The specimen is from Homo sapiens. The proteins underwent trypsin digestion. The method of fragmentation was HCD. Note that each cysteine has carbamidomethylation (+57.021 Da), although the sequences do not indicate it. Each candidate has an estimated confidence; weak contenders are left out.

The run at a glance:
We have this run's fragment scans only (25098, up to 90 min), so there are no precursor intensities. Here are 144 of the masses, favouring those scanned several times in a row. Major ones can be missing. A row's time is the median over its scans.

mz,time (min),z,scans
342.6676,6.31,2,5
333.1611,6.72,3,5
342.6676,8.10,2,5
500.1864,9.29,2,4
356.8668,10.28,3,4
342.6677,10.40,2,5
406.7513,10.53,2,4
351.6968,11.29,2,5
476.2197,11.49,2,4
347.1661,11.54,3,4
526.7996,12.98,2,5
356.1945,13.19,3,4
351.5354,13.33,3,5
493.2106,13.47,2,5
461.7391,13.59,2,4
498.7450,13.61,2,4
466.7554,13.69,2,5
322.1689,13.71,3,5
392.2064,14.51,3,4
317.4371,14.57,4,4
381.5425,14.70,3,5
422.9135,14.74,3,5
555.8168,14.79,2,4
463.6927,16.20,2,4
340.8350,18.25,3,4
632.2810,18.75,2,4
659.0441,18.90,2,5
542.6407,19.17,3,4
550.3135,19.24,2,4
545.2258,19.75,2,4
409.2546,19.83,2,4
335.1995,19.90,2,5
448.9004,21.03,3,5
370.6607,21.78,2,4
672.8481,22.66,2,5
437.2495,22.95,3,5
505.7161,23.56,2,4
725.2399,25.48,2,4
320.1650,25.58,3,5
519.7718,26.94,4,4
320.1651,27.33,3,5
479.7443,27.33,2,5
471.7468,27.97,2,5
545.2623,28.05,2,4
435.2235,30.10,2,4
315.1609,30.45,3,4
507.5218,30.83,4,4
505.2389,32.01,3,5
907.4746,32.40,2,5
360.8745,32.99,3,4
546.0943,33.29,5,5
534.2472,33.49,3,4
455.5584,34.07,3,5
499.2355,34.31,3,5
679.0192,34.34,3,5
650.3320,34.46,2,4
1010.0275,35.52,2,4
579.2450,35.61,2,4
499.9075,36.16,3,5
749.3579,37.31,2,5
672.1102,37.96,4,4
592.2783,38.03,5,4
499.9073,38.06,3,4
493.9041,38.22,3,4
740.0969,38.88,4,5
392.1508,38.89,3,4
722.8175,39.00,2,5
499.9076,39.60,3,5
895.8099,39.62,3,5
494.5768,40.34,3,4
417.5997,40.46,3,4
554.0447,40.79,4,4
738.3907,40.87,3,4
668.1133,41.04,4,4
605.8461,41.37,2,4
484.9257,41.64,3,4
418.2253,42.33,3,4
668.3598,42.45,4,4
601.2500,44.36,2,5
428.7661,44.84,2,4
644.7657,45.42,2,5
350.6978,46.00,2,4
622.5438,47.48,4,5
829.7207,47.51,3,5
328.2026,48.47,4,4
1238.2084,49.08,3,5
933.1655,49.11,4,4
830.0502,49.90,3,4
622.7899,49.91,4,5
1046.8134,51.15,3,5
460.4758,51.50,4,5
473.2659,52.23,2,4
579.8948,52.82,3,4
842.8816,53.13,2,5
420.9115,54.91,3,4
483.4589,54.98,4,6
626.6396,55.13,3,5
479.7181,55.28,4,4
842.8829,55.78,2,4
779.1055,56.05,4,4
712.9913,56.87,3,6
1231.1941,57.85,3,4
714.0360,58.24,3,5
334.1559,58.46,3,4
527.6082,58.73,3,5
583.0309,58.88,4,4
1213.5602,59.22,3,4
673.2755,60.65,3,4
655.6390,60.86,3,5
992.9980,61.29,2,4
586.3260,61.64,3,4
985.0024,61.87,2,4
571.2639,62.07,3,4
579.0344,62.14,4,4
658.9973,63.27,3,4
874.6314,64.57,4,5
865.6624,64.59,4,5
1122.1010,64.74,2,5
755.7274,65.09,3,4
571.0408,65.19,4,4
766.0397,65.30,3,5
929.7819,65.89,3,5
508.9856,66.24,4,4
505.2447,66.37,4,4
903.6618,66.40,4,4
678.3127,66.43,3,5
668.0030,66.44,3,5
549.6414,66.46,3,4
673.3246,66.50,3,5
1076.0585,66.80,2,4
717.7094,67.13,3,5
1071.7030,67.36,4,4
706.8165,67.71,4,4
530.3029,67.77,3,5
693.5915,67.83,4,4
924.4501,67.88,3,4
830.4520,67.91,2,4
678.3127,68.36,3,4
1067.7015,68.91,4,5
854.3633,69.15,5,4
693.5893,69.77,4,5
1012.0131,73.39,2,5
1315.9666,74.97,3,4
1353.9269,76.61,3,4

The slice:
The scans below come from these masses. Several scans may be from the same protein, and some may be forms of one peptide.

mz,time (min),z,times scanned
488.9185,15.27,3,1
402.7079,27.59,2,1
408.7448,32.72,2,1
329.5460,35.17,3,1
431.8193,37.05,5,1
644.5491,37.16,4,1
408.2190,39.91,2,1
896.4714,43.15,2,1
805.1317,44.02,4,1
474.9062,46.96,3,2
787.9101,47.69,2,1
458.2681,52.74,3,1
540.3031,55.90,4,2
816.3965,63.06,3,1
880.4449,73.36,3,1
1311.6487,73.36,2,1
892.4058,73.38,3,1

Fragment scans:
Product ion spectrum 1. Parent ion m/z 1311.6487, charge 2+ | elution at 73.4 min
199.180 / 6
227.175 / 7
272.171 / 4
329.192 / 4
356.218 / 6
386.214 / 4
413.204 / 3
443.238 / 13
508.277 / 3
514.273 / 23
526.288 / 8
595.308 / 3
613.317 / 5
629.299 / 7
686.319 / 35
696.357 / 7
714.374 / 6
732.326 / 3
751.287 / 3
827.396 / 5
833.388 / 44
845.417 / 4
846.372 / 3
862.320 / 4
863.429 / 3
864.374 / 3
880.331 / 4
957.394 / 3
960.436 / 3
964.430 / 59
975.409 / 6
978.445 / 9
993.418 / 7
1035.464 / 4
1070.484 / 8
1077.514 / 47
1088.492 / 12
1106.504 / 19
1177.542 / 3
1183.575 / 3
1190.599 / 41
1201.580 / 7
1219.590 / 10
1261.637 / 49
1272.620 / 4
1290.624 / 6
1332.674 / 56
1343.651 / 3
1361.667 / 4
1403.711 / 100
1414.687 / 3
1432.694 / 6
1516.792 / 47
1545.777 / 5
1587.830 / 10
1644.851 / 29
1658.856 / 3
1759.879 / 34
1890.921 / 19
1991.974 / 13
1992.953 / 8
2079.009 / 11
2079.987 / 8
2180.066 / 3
Proposed peptide: LIESTSTMDGAIAAALLMFGDAGGGPR
Est. probability: 0.99
Alternative assignments: n/a
Interpreted peaks:
199.18	a2
227.18	b2
272.17	y2
329.19	y3
356.22	b3
386.21	y4
443.24	y5
514.27	y6
526.29	b5-H2O
613.32	b6-H2O
629.30	y7
686.32	y8
714.37	b7-H2O
833.39	y9
960.44	b9-H2O
964.43	y10
978.45	b9
1035.46	b10
1077.51	y11
1088.49	b11-H2O
1106.50	b11
1190.60	y12
1201.58	b12-H2O
1219.59	b12
1261.64	y13
1272.62	b13-H2O
1290.62	b13
1332.67	y14
1343.65	b14-H2O
1361.67	b14
1403.71	y15
1414.69	b15-H2O
1432.69	b15
1516.79	y16
1545.78	b16
1587.83	y17
1644.85	y18
1658.86	b17
1759.88	y19
1890.92	y20
1991.97	y21
2079.01	y22
2180.07	b22

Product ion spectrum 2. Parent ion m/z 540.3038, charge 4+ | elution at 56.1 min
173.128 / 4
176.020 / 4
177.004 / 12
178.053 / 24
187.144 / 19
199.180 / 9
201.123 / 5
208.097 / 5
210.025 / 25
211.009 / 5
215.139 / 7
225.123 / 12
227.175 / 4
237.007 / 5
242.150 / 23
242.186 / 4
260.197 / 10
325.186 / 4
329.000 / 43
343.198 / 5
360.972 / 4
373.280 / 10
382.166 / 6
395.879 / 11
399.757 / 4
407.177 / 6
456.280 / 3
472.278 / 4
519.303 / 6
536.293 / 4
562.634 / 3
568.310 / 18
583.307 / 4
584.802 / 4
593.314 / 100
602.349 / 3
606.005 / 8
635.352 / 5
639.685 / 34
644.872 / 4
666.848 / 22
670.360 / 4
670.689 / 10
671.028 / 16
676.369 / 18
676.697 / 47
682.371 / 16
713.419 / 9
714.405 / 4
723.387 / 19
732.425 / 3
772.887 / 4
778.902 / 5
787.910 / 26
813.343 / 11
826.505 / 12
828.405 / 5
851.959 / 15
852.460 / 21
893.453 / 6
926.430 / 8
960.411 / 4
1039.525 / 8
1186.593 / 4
Proposed peptide: LQTLKELFPQRSDNDLLK
Est. probability: 0.99
Alternative assignments: n/a
Interpreted peaks:
187.14	y3(2+)
199.18	internal-LL-CO
215.14	internal-TL
225.12	b2-NH3
227.18	internal-LL
242.15	b2
242.19	y2-H2O
260.20	y2
325.19	b3-H2O
343.20	b3
373.28	y3
395.88	y10(3+)
456.28	b4
472.28	internal-TLKE
568.31	y14(3+)
584.80	y10-NH3(2+)
593.31	y10(2+)
602.35	y5
606.01	y15(3+)
639.69	y16(3+)
666.85	y11(2+)
682.37	y17(3+)
713.42	b6
723.39	y12(2+)
778.90	y13-H2O(2+)
787.91	y13(2+)
826.51	b7
851.96	y14(2+)
852.46	y14(2+) 13C
893.45	b15(2+)

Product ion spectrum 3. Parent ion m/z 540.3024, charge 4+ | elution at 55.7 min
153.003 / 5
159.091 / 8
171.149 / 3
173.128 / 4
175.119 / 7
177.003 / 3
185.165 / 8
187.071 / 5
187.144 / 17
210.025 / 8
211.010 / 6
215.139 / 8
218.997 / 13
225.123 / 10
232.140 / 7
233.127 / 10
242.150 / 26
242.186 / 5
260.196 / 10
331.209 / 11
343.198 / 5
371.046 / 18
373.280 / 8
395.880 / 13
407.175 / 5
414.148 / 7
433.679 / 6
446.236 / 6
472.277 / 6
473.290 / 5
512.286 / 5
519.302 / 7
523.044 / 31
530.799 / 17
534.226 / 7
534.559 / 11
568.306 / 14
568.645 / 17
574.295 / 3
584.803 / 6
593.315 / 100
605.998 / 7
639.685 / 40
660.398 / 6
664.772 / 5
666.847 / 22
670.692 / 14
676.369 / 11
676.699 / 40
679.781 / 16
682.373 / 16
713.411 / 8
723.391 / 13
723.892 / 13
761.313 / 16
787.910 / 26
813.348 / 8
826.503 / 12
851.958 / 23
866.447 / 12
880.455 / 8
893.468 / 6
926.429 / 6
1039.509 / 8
Same precursor as scan 2 and at about the same time. The peaks in common include scan 2's y11(2+), y12(2+), y13(2+), y14(2+), y14(3+), y15(3+), y16(3+) and y17(3+).
Proposed peptide: LQTLKELFPQRSDNDLLK
Est. probability: 0.99
Alternative assignments: n/a
Interpreted peaks:
187.14	y3(2+)
215.14	internal-TL
225.12	b2-NH3
242.15	b2
242.19	y2-H2O
260.20	y2
343.20	b3
373.28	y3
395.88	y10(3+)
472.28	internal-TLKE
568.31	y14(3+)
568.65	y14(3+) 13C
584.80	y10-NH3(2+)
593.32	y10(2+)
606.00	y15(3+)
639.69	y16(3+)
666.85	y11(2+)
682.37	y17(3+)
713.41	b6
723.39	y12(2+)
723.89	y12(2+) 13C
787.91	y13(2+)
826.50	b7
851.96	y14(2+)
893.47	b15(2+)

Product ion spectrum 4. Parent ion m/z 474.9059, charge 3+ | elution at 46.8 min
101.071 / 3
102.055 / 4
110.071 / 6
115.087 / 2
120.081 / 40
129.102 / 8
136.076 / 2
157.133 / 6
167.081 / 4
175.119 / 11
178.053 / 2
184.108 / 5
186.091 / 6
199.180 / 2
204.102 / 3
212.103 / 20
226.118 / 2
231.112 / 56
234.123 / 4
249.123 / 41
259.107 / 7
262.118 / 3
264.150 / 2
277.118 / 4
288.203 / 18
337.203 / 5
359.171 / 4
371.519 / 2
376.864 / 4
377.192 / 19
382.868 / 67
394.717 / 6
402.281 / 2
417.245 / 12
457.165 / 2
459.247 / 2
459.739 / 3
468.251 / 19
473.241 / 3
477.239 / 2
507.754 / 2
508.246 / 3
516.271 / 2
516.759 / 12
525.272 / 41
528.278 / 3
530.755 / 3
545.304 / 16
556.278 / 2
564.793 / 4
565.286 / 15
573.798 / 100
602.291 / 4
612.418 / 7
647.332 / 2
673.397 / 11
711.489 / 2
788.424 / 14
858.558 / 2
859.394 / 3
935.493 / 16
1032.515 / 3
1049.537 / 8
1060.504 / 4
Proposed peptide: EFPNFDKQELR
Est. probability: 0.99
Alternative assignments: n/a
Interpreted peaks:
101.07	Imm-Q
102.06	a1
120.08	Imm-F
175.12	y1
184.11	internal-PN-CO
212.10	internal-PN
234.12	internal-NF-CO
249.12	a2
259.11	b2-H2O
262.12	internal-NF
264.15	y4-H2O(2+)
277.12	b2
288.20	y2
337.20	y5(2+)
359.17	internal-FPN
382.87	y9(3+)
394.72	y6(2+)
417.25	y3
459.25	y7-H2O(2+)
459.74	y7-NH3(2+)
468.25	y7(2+)
516.27	y8-H2O(2+)
516.76	y8-NH3(2+)
525.27	y8(2+)
528.28	y4-NH3
545.30	y4
564.79	y9-H2O(2+)
565.29	y9-NH3(2+)
573.80	y9(2+)
602.29	internal-PNFDK
647.33	y10(2+)
673.40	y5
788.42	y6
935.49	y7
1032.52	y8-NH3
1049.54	y8
Looks chimeric with: AISHEHSPSDLEAHFVPLVKR (5+), giving y3 402.28, y5 612.42, y6 711.49, y7 858.56

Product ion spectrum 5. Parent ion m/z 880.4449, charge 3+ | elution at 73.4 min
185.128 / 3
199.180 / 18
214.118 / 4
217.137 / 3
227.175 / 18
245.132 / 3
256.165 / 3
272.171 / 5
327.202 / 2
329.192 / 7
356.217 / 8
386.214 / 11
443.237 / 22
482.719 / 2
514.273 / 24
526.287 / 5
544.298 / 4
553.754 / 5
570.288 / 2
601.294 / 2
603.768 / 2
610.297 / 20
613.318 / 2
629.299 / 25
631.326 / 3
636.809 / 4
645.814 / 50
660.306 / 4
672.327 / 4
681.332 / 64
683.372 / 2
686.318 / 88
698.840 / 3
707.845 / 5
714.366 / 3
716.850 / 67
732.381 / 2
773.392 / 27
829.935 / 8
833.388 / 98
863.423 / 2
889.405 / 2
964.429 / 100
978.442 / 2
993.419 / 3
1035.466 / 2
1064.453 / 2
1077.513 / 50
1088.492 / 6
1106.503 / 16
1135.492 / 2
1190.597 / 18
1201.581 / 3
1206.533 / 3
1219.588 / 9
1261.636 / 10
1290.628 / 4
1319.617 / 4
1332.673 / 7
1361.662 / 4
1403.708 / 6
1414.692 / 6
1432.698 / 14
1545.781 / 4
Proposed peptide: LIESTSTMDGAIAAALLM[+15.9949]FGDAGGGPR via the M+1 peak
Est. probability: 0.90
Alternative assignments: n/a
Interpreted peaks:
185.13	internal-AI
199.18	a2
214.12	internal-AAA
227.18	b2
256.17	internal-AIA
272.17	y2
327.20	internal-AIAA
329.19	y3
356.22	b3
386.21	y4
443.24	y5
514.27	y6
526.29	b5-H2O
544.30	b5
613.32	b6-H2O
629.30	y7
631.33	b6
686.32	y8
714.37	b7-H2O
732.38	b7
833.39	y9
863.42	b8
978.44	b9
1035.47	b10
1088.49	b11-H2O
1106.50	b11
1201.58	b12-H2O
1219.59	b12
1290.63	b13
1361.66	b14
1414.69	b15-H2O
1432.70	b15
1545.78	b16

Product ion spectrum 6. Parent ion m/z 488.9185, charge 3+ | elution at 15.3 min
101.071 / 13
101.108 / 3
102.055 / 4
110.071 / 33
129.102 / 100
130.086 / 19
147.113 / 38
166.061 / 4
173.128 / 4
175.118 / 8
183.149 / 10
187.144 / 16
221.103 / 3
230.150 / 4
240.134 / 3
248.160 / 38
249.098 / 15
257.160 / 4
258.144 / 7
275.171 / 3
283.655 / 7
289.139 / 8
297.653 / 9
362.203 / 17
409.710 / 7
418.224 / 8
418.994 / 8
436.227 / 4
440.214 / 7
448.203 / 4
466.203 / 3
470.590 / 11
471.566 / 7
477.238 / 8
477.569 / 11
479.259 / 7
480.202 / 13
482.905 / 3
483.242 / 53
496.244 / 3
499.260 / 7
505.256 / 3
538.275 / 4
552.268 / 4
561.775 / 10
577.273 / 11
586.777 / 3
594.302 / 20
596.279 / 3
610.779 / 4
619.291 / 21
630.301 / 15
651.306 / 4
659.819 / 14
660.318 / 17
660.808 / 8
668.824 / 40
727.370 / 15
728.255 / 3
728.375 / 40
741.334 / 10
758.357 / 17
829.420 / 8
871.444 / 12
Proposed peptide: KVDNHLQMHSQK
Est. probability: 0.99
Alternative assignments: n/a
Interpreted peaks:
101.07	Imm-Q
101.11	a1
110.07	Imm-H
129.10	y1-H2O
130.09	y1-NH3
147.11	y1
257.16	y2-H2O
258.14	y2-NH3
275.17	y2
289.14	b5-NH3(2+)
297.65	b5(2+)
362.20	y3
409.71	b7-NH3(2+)
418.22	b7(2+)
436.23	y7(2+)
440.21	b4-NH3
466.20	internal-VDNH
483.24	precursor-NH3(3+)
496.24	y8-NH3(2+)
499.26	y4
552.27	b9(2+)
561.78	y9(2+)
577.27	b5-NH3
594.30	b5
610.78	y10-NH3(2+)
619.29	y10(2+)
630.30	y5
651.31	b11-NH3(2+)
659.82	b11(2+)
660.32	b11(2+) 13C
668.82	y11(2+)
741.33	y6-NH3
758.36	y6
871.44	y7

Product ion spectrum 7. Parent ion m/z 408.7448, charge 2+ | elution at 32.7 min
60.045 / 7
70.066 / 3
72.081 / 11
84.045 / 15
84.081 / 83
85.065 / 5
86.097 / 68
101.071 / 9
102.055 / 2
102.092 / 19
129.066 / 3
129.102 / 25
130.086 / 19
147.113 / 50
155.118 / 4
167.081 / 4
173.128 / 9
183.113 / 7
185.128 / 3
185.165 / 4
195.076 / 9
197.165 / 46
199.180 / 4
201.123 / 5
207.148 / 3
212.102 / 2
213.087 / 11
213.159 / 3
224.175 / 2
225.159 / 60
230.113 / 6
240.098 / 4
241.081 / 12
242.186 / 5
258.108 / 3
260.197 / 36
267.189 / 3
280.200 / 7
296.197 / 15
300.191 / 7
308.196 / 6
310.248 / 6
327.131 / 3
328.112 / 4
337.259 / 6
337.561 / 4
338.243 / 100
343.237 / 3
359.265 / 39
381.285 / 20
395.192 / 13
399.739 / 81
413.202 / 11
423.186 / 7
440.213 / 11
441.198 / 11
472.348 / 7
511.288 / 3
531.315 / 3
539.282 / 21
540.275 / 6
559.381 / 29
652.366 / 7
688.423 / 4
Proposed peptide: QESIVLK
Est. probability: 0.99
Alternative assignments: n/a
Interpreted peaks:
60.05	Imm-S
72.08	Imm-V
84.05	Imm-E-H2O
84.08	Imm-K-NH3
86.10	Imm-L/I
101.07	a1
102.06	Imm-E
129.10	y1-H2O
130.09	y1-NH3
147.11	y1
173.13	internal-SI-CO
183.11	internal-SI-H2O
185.17	internal-IV-CO
201.12	internal-SI
213.16	internal-IV
230.11	a2
240.10	b2-H2O
241.08	b2-NH3
242.19	y2-H2O
258.11	b2
260.20	y2
300.19	internal-SIV
327.13	b3-H2O
328.11	b3-NH3
359.27	y3
399.74	precursor-H2O(2+)
440.21	b4-H2O
441.20	b4-NH3
472.35	y4
539.28	b5-H2O
559.38	y5
652.37	b6-H2O
688.42	y6

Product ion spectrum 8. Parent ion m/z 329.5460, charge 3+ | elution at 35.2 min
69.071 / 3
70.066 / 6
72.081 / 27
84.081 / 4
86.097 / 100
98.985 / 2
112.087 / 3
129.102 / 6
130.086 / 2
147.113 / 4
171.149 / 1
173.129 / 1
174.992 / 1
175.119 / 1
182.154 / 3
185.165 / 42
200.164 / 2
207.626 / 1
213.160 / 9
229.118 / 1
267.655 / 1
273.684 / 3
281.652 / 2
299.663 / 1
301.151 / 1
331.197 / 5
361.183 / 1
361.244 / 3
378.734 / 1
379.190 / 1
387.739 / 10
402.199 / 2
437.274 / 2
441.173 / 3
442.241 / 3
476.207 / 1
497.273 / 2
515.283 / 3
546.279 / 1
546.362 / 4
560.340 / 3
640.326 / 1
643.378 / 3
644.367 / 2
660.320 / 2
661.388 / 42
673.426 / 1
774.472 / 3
Proposed peptide: LVIKEKEK
Est. probability: 0.65
Alternative assignments: n/a
Interpreted peaks:
72.08	Imm-V
84.08	Imm-K-NH3
86.10	Imm-L/I
129.10	y1-H2O
130.09	y1-NH3
147.11	y1
185.17	a2
213.16	b2
331.20	y5(2+)
378.73	y6-H2O(2+)
387.74	y6(2+)
437.27	y7(2+)
515.28	y4-H2O
643.38	y5-H2O
644.37	y5-NH3
661.39	y5
774.47	y6

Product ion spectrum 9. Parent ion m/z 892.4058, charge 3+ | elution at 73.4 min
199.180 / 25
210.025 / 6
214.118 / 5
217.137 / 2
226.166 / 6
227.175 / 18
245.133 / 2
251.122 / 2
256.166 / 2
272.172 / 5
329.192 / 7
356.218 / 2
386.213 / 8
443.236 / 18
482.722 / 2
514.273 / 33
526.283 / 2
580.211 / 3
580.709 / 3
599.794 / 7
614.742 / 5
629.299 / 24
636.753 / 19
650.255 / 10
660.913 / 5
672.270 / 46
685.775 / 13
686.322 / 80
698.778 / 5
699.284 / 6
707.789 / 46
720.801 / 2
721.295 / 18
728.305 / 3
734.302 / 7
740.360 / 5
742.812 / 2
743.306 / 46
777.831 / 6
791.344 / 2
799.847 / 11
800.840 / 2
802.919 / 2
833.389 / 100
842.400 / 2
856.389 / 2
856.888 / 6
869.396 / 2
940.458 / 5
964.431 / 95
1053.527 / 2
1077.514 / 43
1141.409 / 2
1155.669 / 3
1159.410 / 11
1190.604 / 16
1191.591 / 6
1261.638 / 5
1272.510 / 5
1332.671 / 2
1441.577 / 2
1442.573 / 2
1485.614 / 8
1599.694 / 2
Compared with scan 1, this peptide measures about 52.91 Da heavier. Shared peaks include scan 1's y7, y8, y9, y10, y11, y12, y13 and y14. Moved by the same mass: scan 1's b11 to 1159.41, b12 to 1272.51, b15 to 1485.61.
Proposed peptide: LIESTSTMDGAIAAALLMFGDAGGGPR + an iron(III) ion in place of three protons (+52.911 Da) (site open)
Est. probability: 0.90
Alternative assignments: n/a
Interpreted peaks:
199.18	a2
214.12	internal-AAA
217.14	internal-LM-CO
227.18	b2
245.13	internal-LM
256.17	internal-AIA
272.17	y2
329.19	y3
356.22	b3
386.21	y4
443.24	y5
482.72	y10(2+)
514.27	y6
526.28	b5-H2O
629.30	y7
686.32	y8
833.39	y9
964.43	y10
1077.51	y11
1141.41	b11-H2O
1159.41	b11
1190.60	y12
1261.64	y13
1272.51	b12
1332.67	y14
1485.61	b15

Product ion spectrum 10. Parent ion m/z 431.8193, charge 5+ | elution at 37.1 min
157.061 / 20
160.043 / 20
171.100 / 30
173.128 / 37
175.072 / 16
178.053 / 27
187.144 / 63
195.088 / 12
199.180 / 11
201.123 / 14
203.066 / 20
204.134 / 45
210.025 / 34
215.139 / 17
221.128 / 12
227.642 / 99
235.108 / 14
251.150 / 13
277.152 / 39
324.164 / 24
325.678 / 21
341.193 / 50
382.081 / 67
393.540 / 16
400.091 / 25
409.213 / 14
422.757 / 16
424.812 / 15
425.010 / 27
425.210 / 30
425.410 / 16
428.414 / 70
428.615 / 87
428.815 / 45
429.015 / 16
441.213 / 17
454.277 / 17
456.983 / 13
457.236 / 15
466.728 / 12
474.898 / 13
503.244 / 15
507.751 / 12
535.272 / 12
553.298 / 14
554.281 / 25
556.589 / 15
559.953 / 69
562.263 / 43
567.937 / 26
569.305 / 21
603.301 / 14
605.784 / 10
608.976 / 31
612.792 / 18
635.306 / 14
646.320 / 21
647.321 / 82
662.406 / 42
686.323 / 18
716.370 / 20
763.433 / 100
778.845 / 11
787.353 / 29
Proposed peptide: KSDFPLRQNHDTFDLHGK
Est. probability: 0.99
Alternative assignments: n/a
Interpreted peaks:
171.10	y3(2+)
204.13	y2
227.64	y4(2+)
324.16	y3-NH3
341.19	y3
409.21	y7(2+)
428.41	precursor-NH3(5+)
428.62	precursor-NH3(5+) 13C
428.82	precursor-NH3(5+) 13C2
429.02	precursor-NH3(5+) 13C3
454.28	y4
466.73	y8(2+)
535.27	b9-NH3(2+)
559.95	y14(3+)
567.94	b14(3+)
569.31	y5
608.98	y15(3+)
647.32	y16(3+)
716.37	y6

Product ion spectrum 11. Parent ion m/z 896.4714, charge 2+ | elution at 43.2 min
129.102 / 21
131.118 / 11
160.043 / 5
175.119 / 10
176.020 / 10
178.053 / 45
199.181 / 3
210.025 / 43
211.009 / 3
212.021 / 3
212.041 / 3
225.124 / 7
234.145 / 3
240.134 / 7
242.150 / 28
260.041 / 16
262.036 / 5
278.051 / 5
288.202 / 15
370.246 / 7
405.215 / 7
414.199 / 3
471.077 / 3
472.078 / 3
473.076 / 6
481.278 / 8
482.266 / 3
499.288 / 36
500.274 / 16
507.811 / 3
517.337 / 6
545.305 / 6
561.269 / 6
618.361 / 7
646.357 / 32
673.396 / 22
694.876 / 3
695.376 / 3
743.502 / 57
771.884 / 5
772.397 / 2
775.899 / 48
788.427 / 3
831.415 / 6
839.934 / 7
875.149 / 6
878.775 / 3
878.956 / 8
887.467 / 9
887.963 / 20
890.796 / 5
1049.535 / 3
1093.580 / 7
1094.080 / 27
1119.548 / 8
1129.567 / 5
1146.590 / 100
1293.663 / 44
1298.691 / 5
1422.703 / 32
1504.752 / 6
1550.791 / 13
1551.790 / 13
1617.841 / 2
Relative to scan 4, the neutral mass is about 369.23 Da heavier. Shared peaks include scan 4's y1, y2, y4, y5, y6 and y8. Shifted by that mass: scan 4's b2 to 646.36 (b5 here).
Proposed peptide: LQKEFPNFDKQELR
Est. probability: 0.99
Alternative assignments: n/a
Interpreted peaks:
175.12	y1
225.12	b2-NH3
242.15	b2
288.20	y2
370.25	b3
405.22	internal-KEF
481.28	b4-H2O
482.27	b4-NH3
499.29	b4
545.31	y4
618.36	a5
646.36	b5
673.40	y5
775.90	y12(2+)
788.43	y6
831.42	y13-NH3(2+)
839.93	y13(2+)
887.47	precursor-H2O(2+)
887.96	precursor-NH3(2+)
1049.54	y8
1119.55	b9
1129.57	y9-NH3
1146.59	y9
1293.66	y10
1422.70	y11
1504.75	b12
1550.79	y12
1551.79	y12 13C
1617.84	b13

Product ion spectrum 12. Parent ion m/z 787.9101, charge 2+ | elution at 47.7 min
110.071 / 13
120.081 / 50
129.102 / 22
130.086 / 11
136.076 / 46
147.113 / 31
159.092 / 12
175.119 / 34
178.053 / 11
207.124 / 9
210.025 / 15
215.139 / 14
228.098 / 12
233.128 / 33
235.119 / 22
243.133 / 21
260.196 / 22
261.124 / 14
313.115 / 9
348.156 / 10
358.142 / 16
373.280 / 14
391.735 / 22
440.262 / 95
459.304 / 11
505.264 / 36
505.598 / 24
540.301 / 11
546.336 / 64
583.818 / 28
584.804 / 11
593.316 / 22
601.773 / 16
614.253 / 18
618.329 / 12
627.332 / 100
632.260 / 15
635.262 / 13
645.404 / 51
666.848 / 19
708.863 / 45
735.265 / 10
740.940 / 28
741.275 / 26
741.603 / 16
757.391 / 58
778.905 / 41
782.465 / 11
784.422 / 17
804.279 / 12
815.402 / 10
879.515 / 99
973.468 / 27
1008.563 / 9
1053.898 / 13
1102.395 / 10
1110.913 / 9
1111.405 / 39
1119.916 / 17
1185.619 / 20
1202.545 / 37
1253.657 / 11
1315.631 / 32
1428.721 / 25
Relative to scan 3, the neutral mass is about 583.37 Da lighter. Recurring here: that scan's y2, y3, y10(2+) and y11(2+). Moved by the same mass, divided by the ion's charge: that scan's b7 to 243.13 (b2 here), b15(2+) to 601.77 (b10(2+) here).
Proposed peptide: ELFPQRSDNDLLK
Est. probability: 0.98
Alternative assignments: n/a
Interpreted peaks:
120.08	Imm-F
129.10	y1-H2O
130.09	y1-NH3
147.11	y1
215.14	a2
243.13	b2
260.20	y2
373.28	y3
584.80	y10-NH3(2+)
593.32	y10(2+)
601.77	b10(2+)
666.85	y11(2+)
778.91	precursor-H2O(2+)
973.47	b8
1185.62	y10
1202.55	b10
1315.63	b11
1428.72	b12

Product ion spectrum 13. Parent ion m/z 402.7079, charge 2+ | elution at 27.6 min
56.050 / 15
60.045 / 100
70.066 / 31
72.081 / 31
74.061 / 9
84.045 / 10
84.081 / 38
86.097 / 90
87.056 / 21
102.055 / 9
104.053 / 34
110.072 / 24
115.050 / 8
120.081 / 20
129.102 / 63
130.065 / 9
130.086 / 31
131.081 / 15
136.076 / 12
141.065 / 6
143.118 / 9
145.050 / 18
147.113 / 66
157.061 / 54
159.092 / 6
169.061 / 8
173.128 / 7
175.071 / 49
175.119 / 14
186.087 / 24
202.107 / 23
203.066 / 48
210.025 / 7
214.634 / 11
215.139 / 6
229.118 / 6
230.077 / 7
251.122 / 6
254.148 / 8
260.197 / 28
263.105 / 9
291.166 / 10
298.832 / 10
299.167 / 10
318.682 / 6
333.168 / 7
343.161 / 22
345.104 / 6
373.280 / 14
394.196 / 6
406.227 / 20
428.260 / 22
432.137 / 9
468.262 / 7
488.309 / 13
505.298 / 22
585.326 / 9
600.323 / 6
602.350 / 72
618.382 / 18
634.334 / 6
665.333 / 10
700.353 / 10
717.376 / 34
Relative to scan 12, the neutral mass is about 770.40 Da lighter. The peaks in common include that scan's y1, y2 and y3. Shifted by that mass: that scan's b8 to 203.07 (b2 here), b10 to 432.14 (b4 here).
Proposed peptide: SDNDLLK
Est. probability: 0.99
Alternative assignments: n/a
Interpreted peaks:
60.05	a1
84.08	Imm-K-NH3
86.10	Imm-L/I
87.06	Imm-N
129.10	y1-H2O
130.09	y1-NH3
147.11	y1
175.07	a2
203.07	b2
229.12	internal-DL
230.08	internal-DN
260.20	y2
343.16	internal-NDL
345.10	internal-DND
373.28	y3
394.20	precursor-NH3(2+)
432.14	b4
488.31	y4
585.33	y5-NH3
602.35	y5
700.35	y6-NH3
717.38	y6

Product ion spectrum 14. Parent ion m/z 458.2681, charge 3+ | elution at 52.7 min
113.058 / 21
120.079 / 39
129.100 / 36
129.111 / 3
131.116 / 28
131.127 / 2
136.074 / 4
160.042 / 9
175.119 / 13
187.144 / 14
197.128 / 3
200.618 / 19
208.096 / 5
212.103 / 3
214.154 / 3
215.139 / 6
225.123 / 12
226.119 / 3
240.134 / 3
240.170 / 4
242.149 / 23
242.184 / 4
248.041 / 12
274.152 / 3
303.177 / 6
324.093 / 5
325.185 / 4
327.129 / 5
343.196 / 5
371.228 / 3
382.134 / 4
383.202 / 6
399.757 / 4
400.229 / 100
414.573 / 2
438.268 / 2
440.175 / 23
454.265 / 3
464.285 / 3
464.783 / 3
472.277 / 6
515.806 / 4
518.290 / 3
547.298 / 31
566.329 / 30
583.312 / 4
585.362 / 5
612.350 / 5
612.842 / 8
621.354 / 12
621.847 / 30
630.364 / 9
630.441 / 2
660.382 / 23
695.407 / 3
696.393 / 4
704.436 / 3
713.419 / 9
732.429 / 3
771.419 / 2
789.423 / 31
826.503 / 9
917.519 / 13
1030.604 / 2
Against scan 3, this peptide measures about 785.40 Da lighter. The peaks in common include scan 3's b2, b3, b6 and b7. Shifted by that mass, divided by the ion's charge: scan 3's y10(2+) to 200.62 (y3(2+) here), y11(2+) to 274.15 (y4(2+) here).
Proposed peptide: LQTLKELFPQR
Est. probability: 0.99
Alternative assignments: n/a
Interpreted peaks:
120.08	Imm-F
175.12	y1
187.14	internal-TL-CO
197.13	internal-TL-H2O
200.62	y3(2+)
214.15	a2
215.14	internal-TL
225.12	b2-NH3
226.12	internal-PQ
242.15	b2
242.18	internal-LK
274.15	y4(2+)
303.18	y2
325.19	b3-H2O
343.20	b3
371.23	internal-LKE
383.20	y3-NH3
400.23	y3
438.27	b4-H2O
472.28	internal-TLKE
515.81	y8(2+)
547.30	y4
566.33	y9(2+)
621.35	y10-H2O(2+)
621.85	y10-NH3(2+)
630.36	y10(2+)
660.38	y5
695.41	b6-H2O
696.39	b6-NH3
713.42	b6
771.42	y6-H2O
789.42	y6
826.50	b7
917.52	y7
1030.60	y8

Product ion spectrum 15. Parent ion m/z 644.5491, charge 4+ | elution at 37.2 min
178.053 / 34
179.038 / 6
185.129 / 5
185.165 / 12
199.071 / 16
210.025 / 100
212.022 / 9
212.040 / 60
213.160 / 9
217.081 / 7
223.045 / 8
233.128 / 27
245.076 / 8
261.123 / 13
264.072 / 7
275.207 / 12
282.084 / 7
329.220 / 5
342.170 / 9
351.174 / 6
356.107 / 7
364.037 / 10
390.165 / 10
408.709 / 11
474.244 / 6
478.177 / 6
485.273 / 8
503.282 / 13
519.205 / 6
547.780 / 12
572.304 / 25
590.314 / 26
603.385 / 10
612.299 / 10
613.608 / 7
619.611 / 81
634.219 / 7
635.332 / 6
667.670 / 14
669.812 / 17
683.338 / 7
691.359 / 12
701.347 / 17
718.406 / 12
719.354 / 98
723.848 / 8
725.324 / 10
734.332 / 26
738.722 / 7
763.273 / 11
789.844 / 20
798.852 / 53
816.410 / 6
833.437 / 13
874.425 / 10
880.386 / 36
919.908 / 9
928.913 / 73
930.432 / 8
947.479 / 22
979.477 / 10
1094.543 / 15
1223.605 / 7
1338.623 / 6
Proposed peptide: KLSSSSEPYEEDEFNDDQSIKK
Est. probability: 0.99
Alternative assignments: n/a
Interpreted peaks:
199.07	internal-SE-H2O
217.08	internal-SE
233.13	internal-PY-CO
245.08	internal-ED
261.12	internal-PY
275.21	y2
329.22	b3
351.17	b7-H2O(2+)
390.17	internal-EPY
408.71	b8(2+)
474.24	y8(2+)
485.27	b5-H2O
503.28	b5
519.21	internal-EPYE
547.78	y9(2+)
572.30	b6-H2O
590.31	b6
603.39	y5
612.30	y10(2+)
619.61	y15(3+)
669.81	y11(2+)
691.36	a7
701.35	b7-H2O
718.41	y6
719.35	b7
725.32	y12-H2O(2+)
734.33	y12(2+)
763.27	internal-PYEEDE
789.84	y13-H2O(2+)
798.85	y13(2+)
816.41	b8
833.44	y7
880.39	y14(2+)
919.91	y15-H2O(2+)
928.91	y15(2+)
947.48	y8
979.48	b9
1094.54	y9
1223.61	y10
1338.62	y11

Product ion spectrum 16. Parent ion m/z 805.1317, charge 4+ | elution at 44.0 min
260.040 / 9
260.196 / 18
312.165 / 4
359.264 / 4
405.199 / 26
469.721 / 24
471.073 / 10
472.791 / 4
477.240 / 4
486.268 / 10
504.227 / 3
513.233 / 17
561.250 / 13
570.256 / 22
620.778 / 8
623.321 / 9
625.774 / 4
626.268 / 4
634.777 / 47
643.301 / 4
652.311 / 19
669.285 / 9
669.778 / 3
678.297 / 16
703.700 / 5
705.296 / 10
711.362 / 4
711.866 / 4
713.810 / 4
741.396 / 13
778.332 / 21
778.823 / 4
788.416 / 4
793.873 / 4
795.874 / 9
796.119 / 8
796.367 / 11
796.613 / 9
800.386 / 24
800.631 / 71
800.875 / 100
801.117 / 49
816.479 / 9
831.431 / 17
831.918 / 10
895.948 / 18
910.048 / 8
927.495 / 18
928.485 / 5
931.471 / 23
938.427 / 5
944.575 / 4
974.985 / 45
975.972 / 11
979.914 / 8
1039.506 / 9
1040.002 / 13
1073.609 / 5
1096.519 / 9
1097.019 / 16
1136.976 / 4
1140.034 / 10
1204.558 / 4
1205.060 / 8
Proposed peptide: TRLDHGEESNESAESS[+27.9949]SNWEKQESIVLK
Est. probability: 0.35
Alternative assignments: TRLDHGEESNESAESSS[+27.9949]NWEKQESIVLK - 0.35; TRLDHGEESNESAES[+27.9949]SSNWEKQESIVLK - 0.20
Interpreted peaks, assuming the first:
260.20	y2
312.17	b5(2+)
359.26	y3
405.20	b7(2+)
469.72	b8(2+)
472.79	y8(2+)
486.27	b4
504.23	b9-H2O(2+)
513.23	b9(2+)
561.25	b10-H2O(2+)
570.26	b10(2+)
623.32	b5
625.77	b11-H2O(2+)
626.27	b11-NH3(2+)
634.78	b11(2+)
669.29	b12-H2O(2+)
669.78	b12-NH3(2+)
678.30	b12(2+)
705.30	b13-NH3(2+)
713.81	b13(2+)
778.33	b14(2+)
800.63	precursor-H2O(4+)
800.88	precursor-NH3(4+)
816.48	y7
831.92	y14(2+)
938.43	b8
944.58	y8
979.91	b18(2+)
1040.00	y18(2+)
1073.61	y9
1097.02	y19(2+)
1205.06	y21(2+)

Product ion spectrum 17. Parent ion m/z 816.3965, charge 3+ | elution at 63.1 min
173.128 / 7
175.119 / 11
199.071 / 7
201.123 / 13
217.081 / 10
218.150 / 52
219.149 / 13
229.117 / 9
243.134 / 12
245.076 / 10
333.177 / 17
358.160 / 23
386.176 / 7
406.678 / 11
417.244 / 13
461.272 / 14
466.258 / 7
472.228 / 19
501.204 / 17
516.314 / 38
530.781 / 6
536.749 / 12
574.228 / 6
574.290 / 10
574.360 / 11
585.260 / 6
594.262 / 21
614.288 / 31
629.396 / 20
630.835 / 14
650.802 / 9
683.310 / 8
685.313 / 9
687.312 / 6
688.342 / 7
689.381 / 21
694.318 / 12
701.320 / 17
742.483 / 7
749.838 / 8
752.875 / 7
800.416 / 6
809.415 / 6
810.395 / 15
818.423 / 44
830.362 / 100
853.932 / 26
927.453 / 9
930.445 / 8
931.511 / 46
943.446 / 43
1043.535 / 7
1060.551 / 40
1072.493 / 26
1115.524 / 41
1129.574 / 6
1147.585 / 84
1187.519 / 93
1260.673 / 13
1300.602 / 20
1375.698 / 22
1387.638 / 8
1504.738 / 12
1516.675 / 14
Proposed peptide: RNDDISELEDLSELEDLKDAK
Est. probability: 0.99
Alternative assignments: n/a
Interpreted peaks:
199.07	internal-SE-H2O
201.12	y2-NH3
217.08	internal-SE
218.15	y2
229.12	internal-DI
243.13	internal-EL
245.08	internal-ED
333.18	y3
358.16	internal-LED
386.18	b3
406.68	b7-H2O(2+)
461.27	y4
466.26	y8(2+)
472.23	b8(2+)
501.20	b4
530.78	y9(2+)
536.75	b9(2+)
574.29	y10(2+)
574.36	y5
585.26	b10-H2O(2+)
594.26	b10(2+)
614.29	b5
630.84	y11(2+)
650.80	b11(2+)
683.31	b6-H2O
685.31	b12-H2O(2+)
688.34	y12(2+)
689.38	y6
694.32	b12(2+)
701.32	b6
749.84	b13-H2O(2+)
752.88	y13(2+)
800.42	y7-H2O
809.42	y14(2+)
810.40	precursor-H2O(3+)
818.42	y7
830.36	b7
931.51	y8
943.45	b8
1043.54	y9-NH3
1060.55	y9
1072.49	b9
1115.52	b19(2+)
1129.57	y10-H2O
1147.59	y10
1187.52	b10
1260.67	y11
1300.60	b11
1375.70	y12
1387.64	b12
1504.74	y13
1516.68	b13

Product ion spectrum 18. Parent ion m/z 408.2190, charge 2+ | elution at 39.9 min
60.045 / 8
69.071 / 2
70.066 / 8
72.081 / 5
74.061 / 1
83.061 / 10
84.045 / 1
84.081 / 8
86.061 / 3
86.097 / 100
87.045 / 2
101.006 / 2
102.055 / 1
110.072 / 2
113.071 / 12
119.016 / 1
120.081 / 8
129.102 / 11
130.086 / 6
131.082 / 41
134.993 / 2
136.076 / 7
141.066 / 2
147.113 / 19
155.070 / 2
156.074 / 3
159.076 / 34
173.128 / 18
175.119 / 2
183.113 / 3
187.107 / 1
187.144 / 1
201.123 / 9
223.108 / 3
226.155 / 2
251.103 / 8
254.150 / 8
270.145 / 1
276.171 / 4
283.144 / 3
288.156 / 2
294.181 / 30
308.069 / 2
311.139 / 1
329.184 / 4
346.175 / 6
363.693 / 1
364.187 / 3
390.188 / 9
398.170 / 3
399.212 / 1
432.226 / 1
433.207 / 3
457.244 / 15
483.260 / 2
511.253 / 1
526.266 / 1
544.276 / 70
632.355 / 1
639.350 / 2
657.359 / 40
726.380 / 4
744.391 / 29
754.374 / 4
Proposed peptide: ASISYFK
Est. probability: 0.99
Alternative assignments: n/a
Interpreted peaks:
60.05	Imm-S
84.08	Imm-K-NH3
86.10	Imm-L/I
120.08	Imm-F
129.10	y1-H2O
130.09	y1-NH3
131.08	a2
136.08	Imm-Y
141.07	b2-H2O
147.11	y1
159.08	b2
173.13	internal-SI-CO
183.11	internal-SI-H2O
201.12	internal-SI
223.11	internal-SY-CO
251.10	internal-SY
254.15	b3-H2O
270.15	internal-SIS-H2O
276.17	y2-H2O
283.14	internal-YF-CO
288.16	internal-SIS
294.18	y2
311.14	internal-YF
329.18	y5(2+)
363.69	y6-H2O(2+)
364.19	y6-NH3(2+)
398.17	internal-SYF
399.21	precursor-H2O(2+)
457.24	y3
511.25	internal-ISYF
526.27	y4-H2O
544.28	y4
639.35	y5-H2O
657.36	y5
726.38	y6-H2O
744.39	y6

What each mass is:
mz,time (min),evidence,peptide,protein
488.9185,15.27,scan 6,KVDNHLQMHSQK,ZNF613
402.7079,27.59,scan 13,SDNDLLK,SMARCAD1
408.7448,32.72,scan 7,QESIVLK,SMARCAD1
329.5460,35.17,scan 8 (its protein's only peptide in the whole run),LVIKEKEK (uncertain),"ZFHX3, if the peptide is right (rests on one peptide)"
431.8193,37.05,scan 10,KSDFPLRQNHDTFDLHGK,ZNF613
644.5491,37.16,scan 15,KLSSSSEPYEEDEFNDDQSIKK,SMARCAD1
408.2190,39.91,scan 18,ASISYFK,SMARCAD1
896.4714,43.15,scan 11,LQKEFPNFDKQELR,SMARCAD1
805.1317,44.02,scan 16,TRLDHGEESNESAESS[+27.9949]SNWEKQESIVLK (site uncertain),SMARCAD1
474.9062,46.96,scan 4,EFPNFDKQELR,SMARCAD1
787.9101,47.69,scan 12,ELFPQRSDNDLLK,SMARCAD1
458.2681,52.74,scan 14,LQTLKELFPQR,SMARCAD1
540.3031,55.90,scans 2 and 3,LQTLKELFPQRSDNDLLK,SMARCAD1
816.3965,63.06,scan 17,RNDDISELEDLSELEDLKDAK,SMARCAD1
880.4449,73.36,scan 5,LIESTSTMDGAIAAALLM[+15.9949]FGDAGGGPR via the M+1 peak,SMARCAD1
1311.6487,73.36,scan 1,LIESTSTMDGAIAAALLMFGDAGGGPR,SMARCAD1
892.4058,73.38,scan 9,"LIESTSTMDGAIAAALLMFGDAGGGPR plus an iron(III) ion in place of three protons (+52.911 Da), site not determined",SMARCAD1

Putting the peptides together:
- Scans 1, 2, 3, 4, 5, 7, 9, 11, 12, 13, 14, 15, 16, 17 and 18: 12 peptides of SWI/SNF-related matrix-associated actin-dependent regulator of chromatin subfamily A containing DEAD/H box 1 (SMARCAD1, Q9H4L7). These scans cover residues 78-84, 141-206 and 209-272 of its 1026 residues.
- Scans 6 and 10: 2 peptides of Zinc finger protein 613 (ZNF613, Q6PF04). These scans cover residues 82-93 and 117-134 of its 617 residues.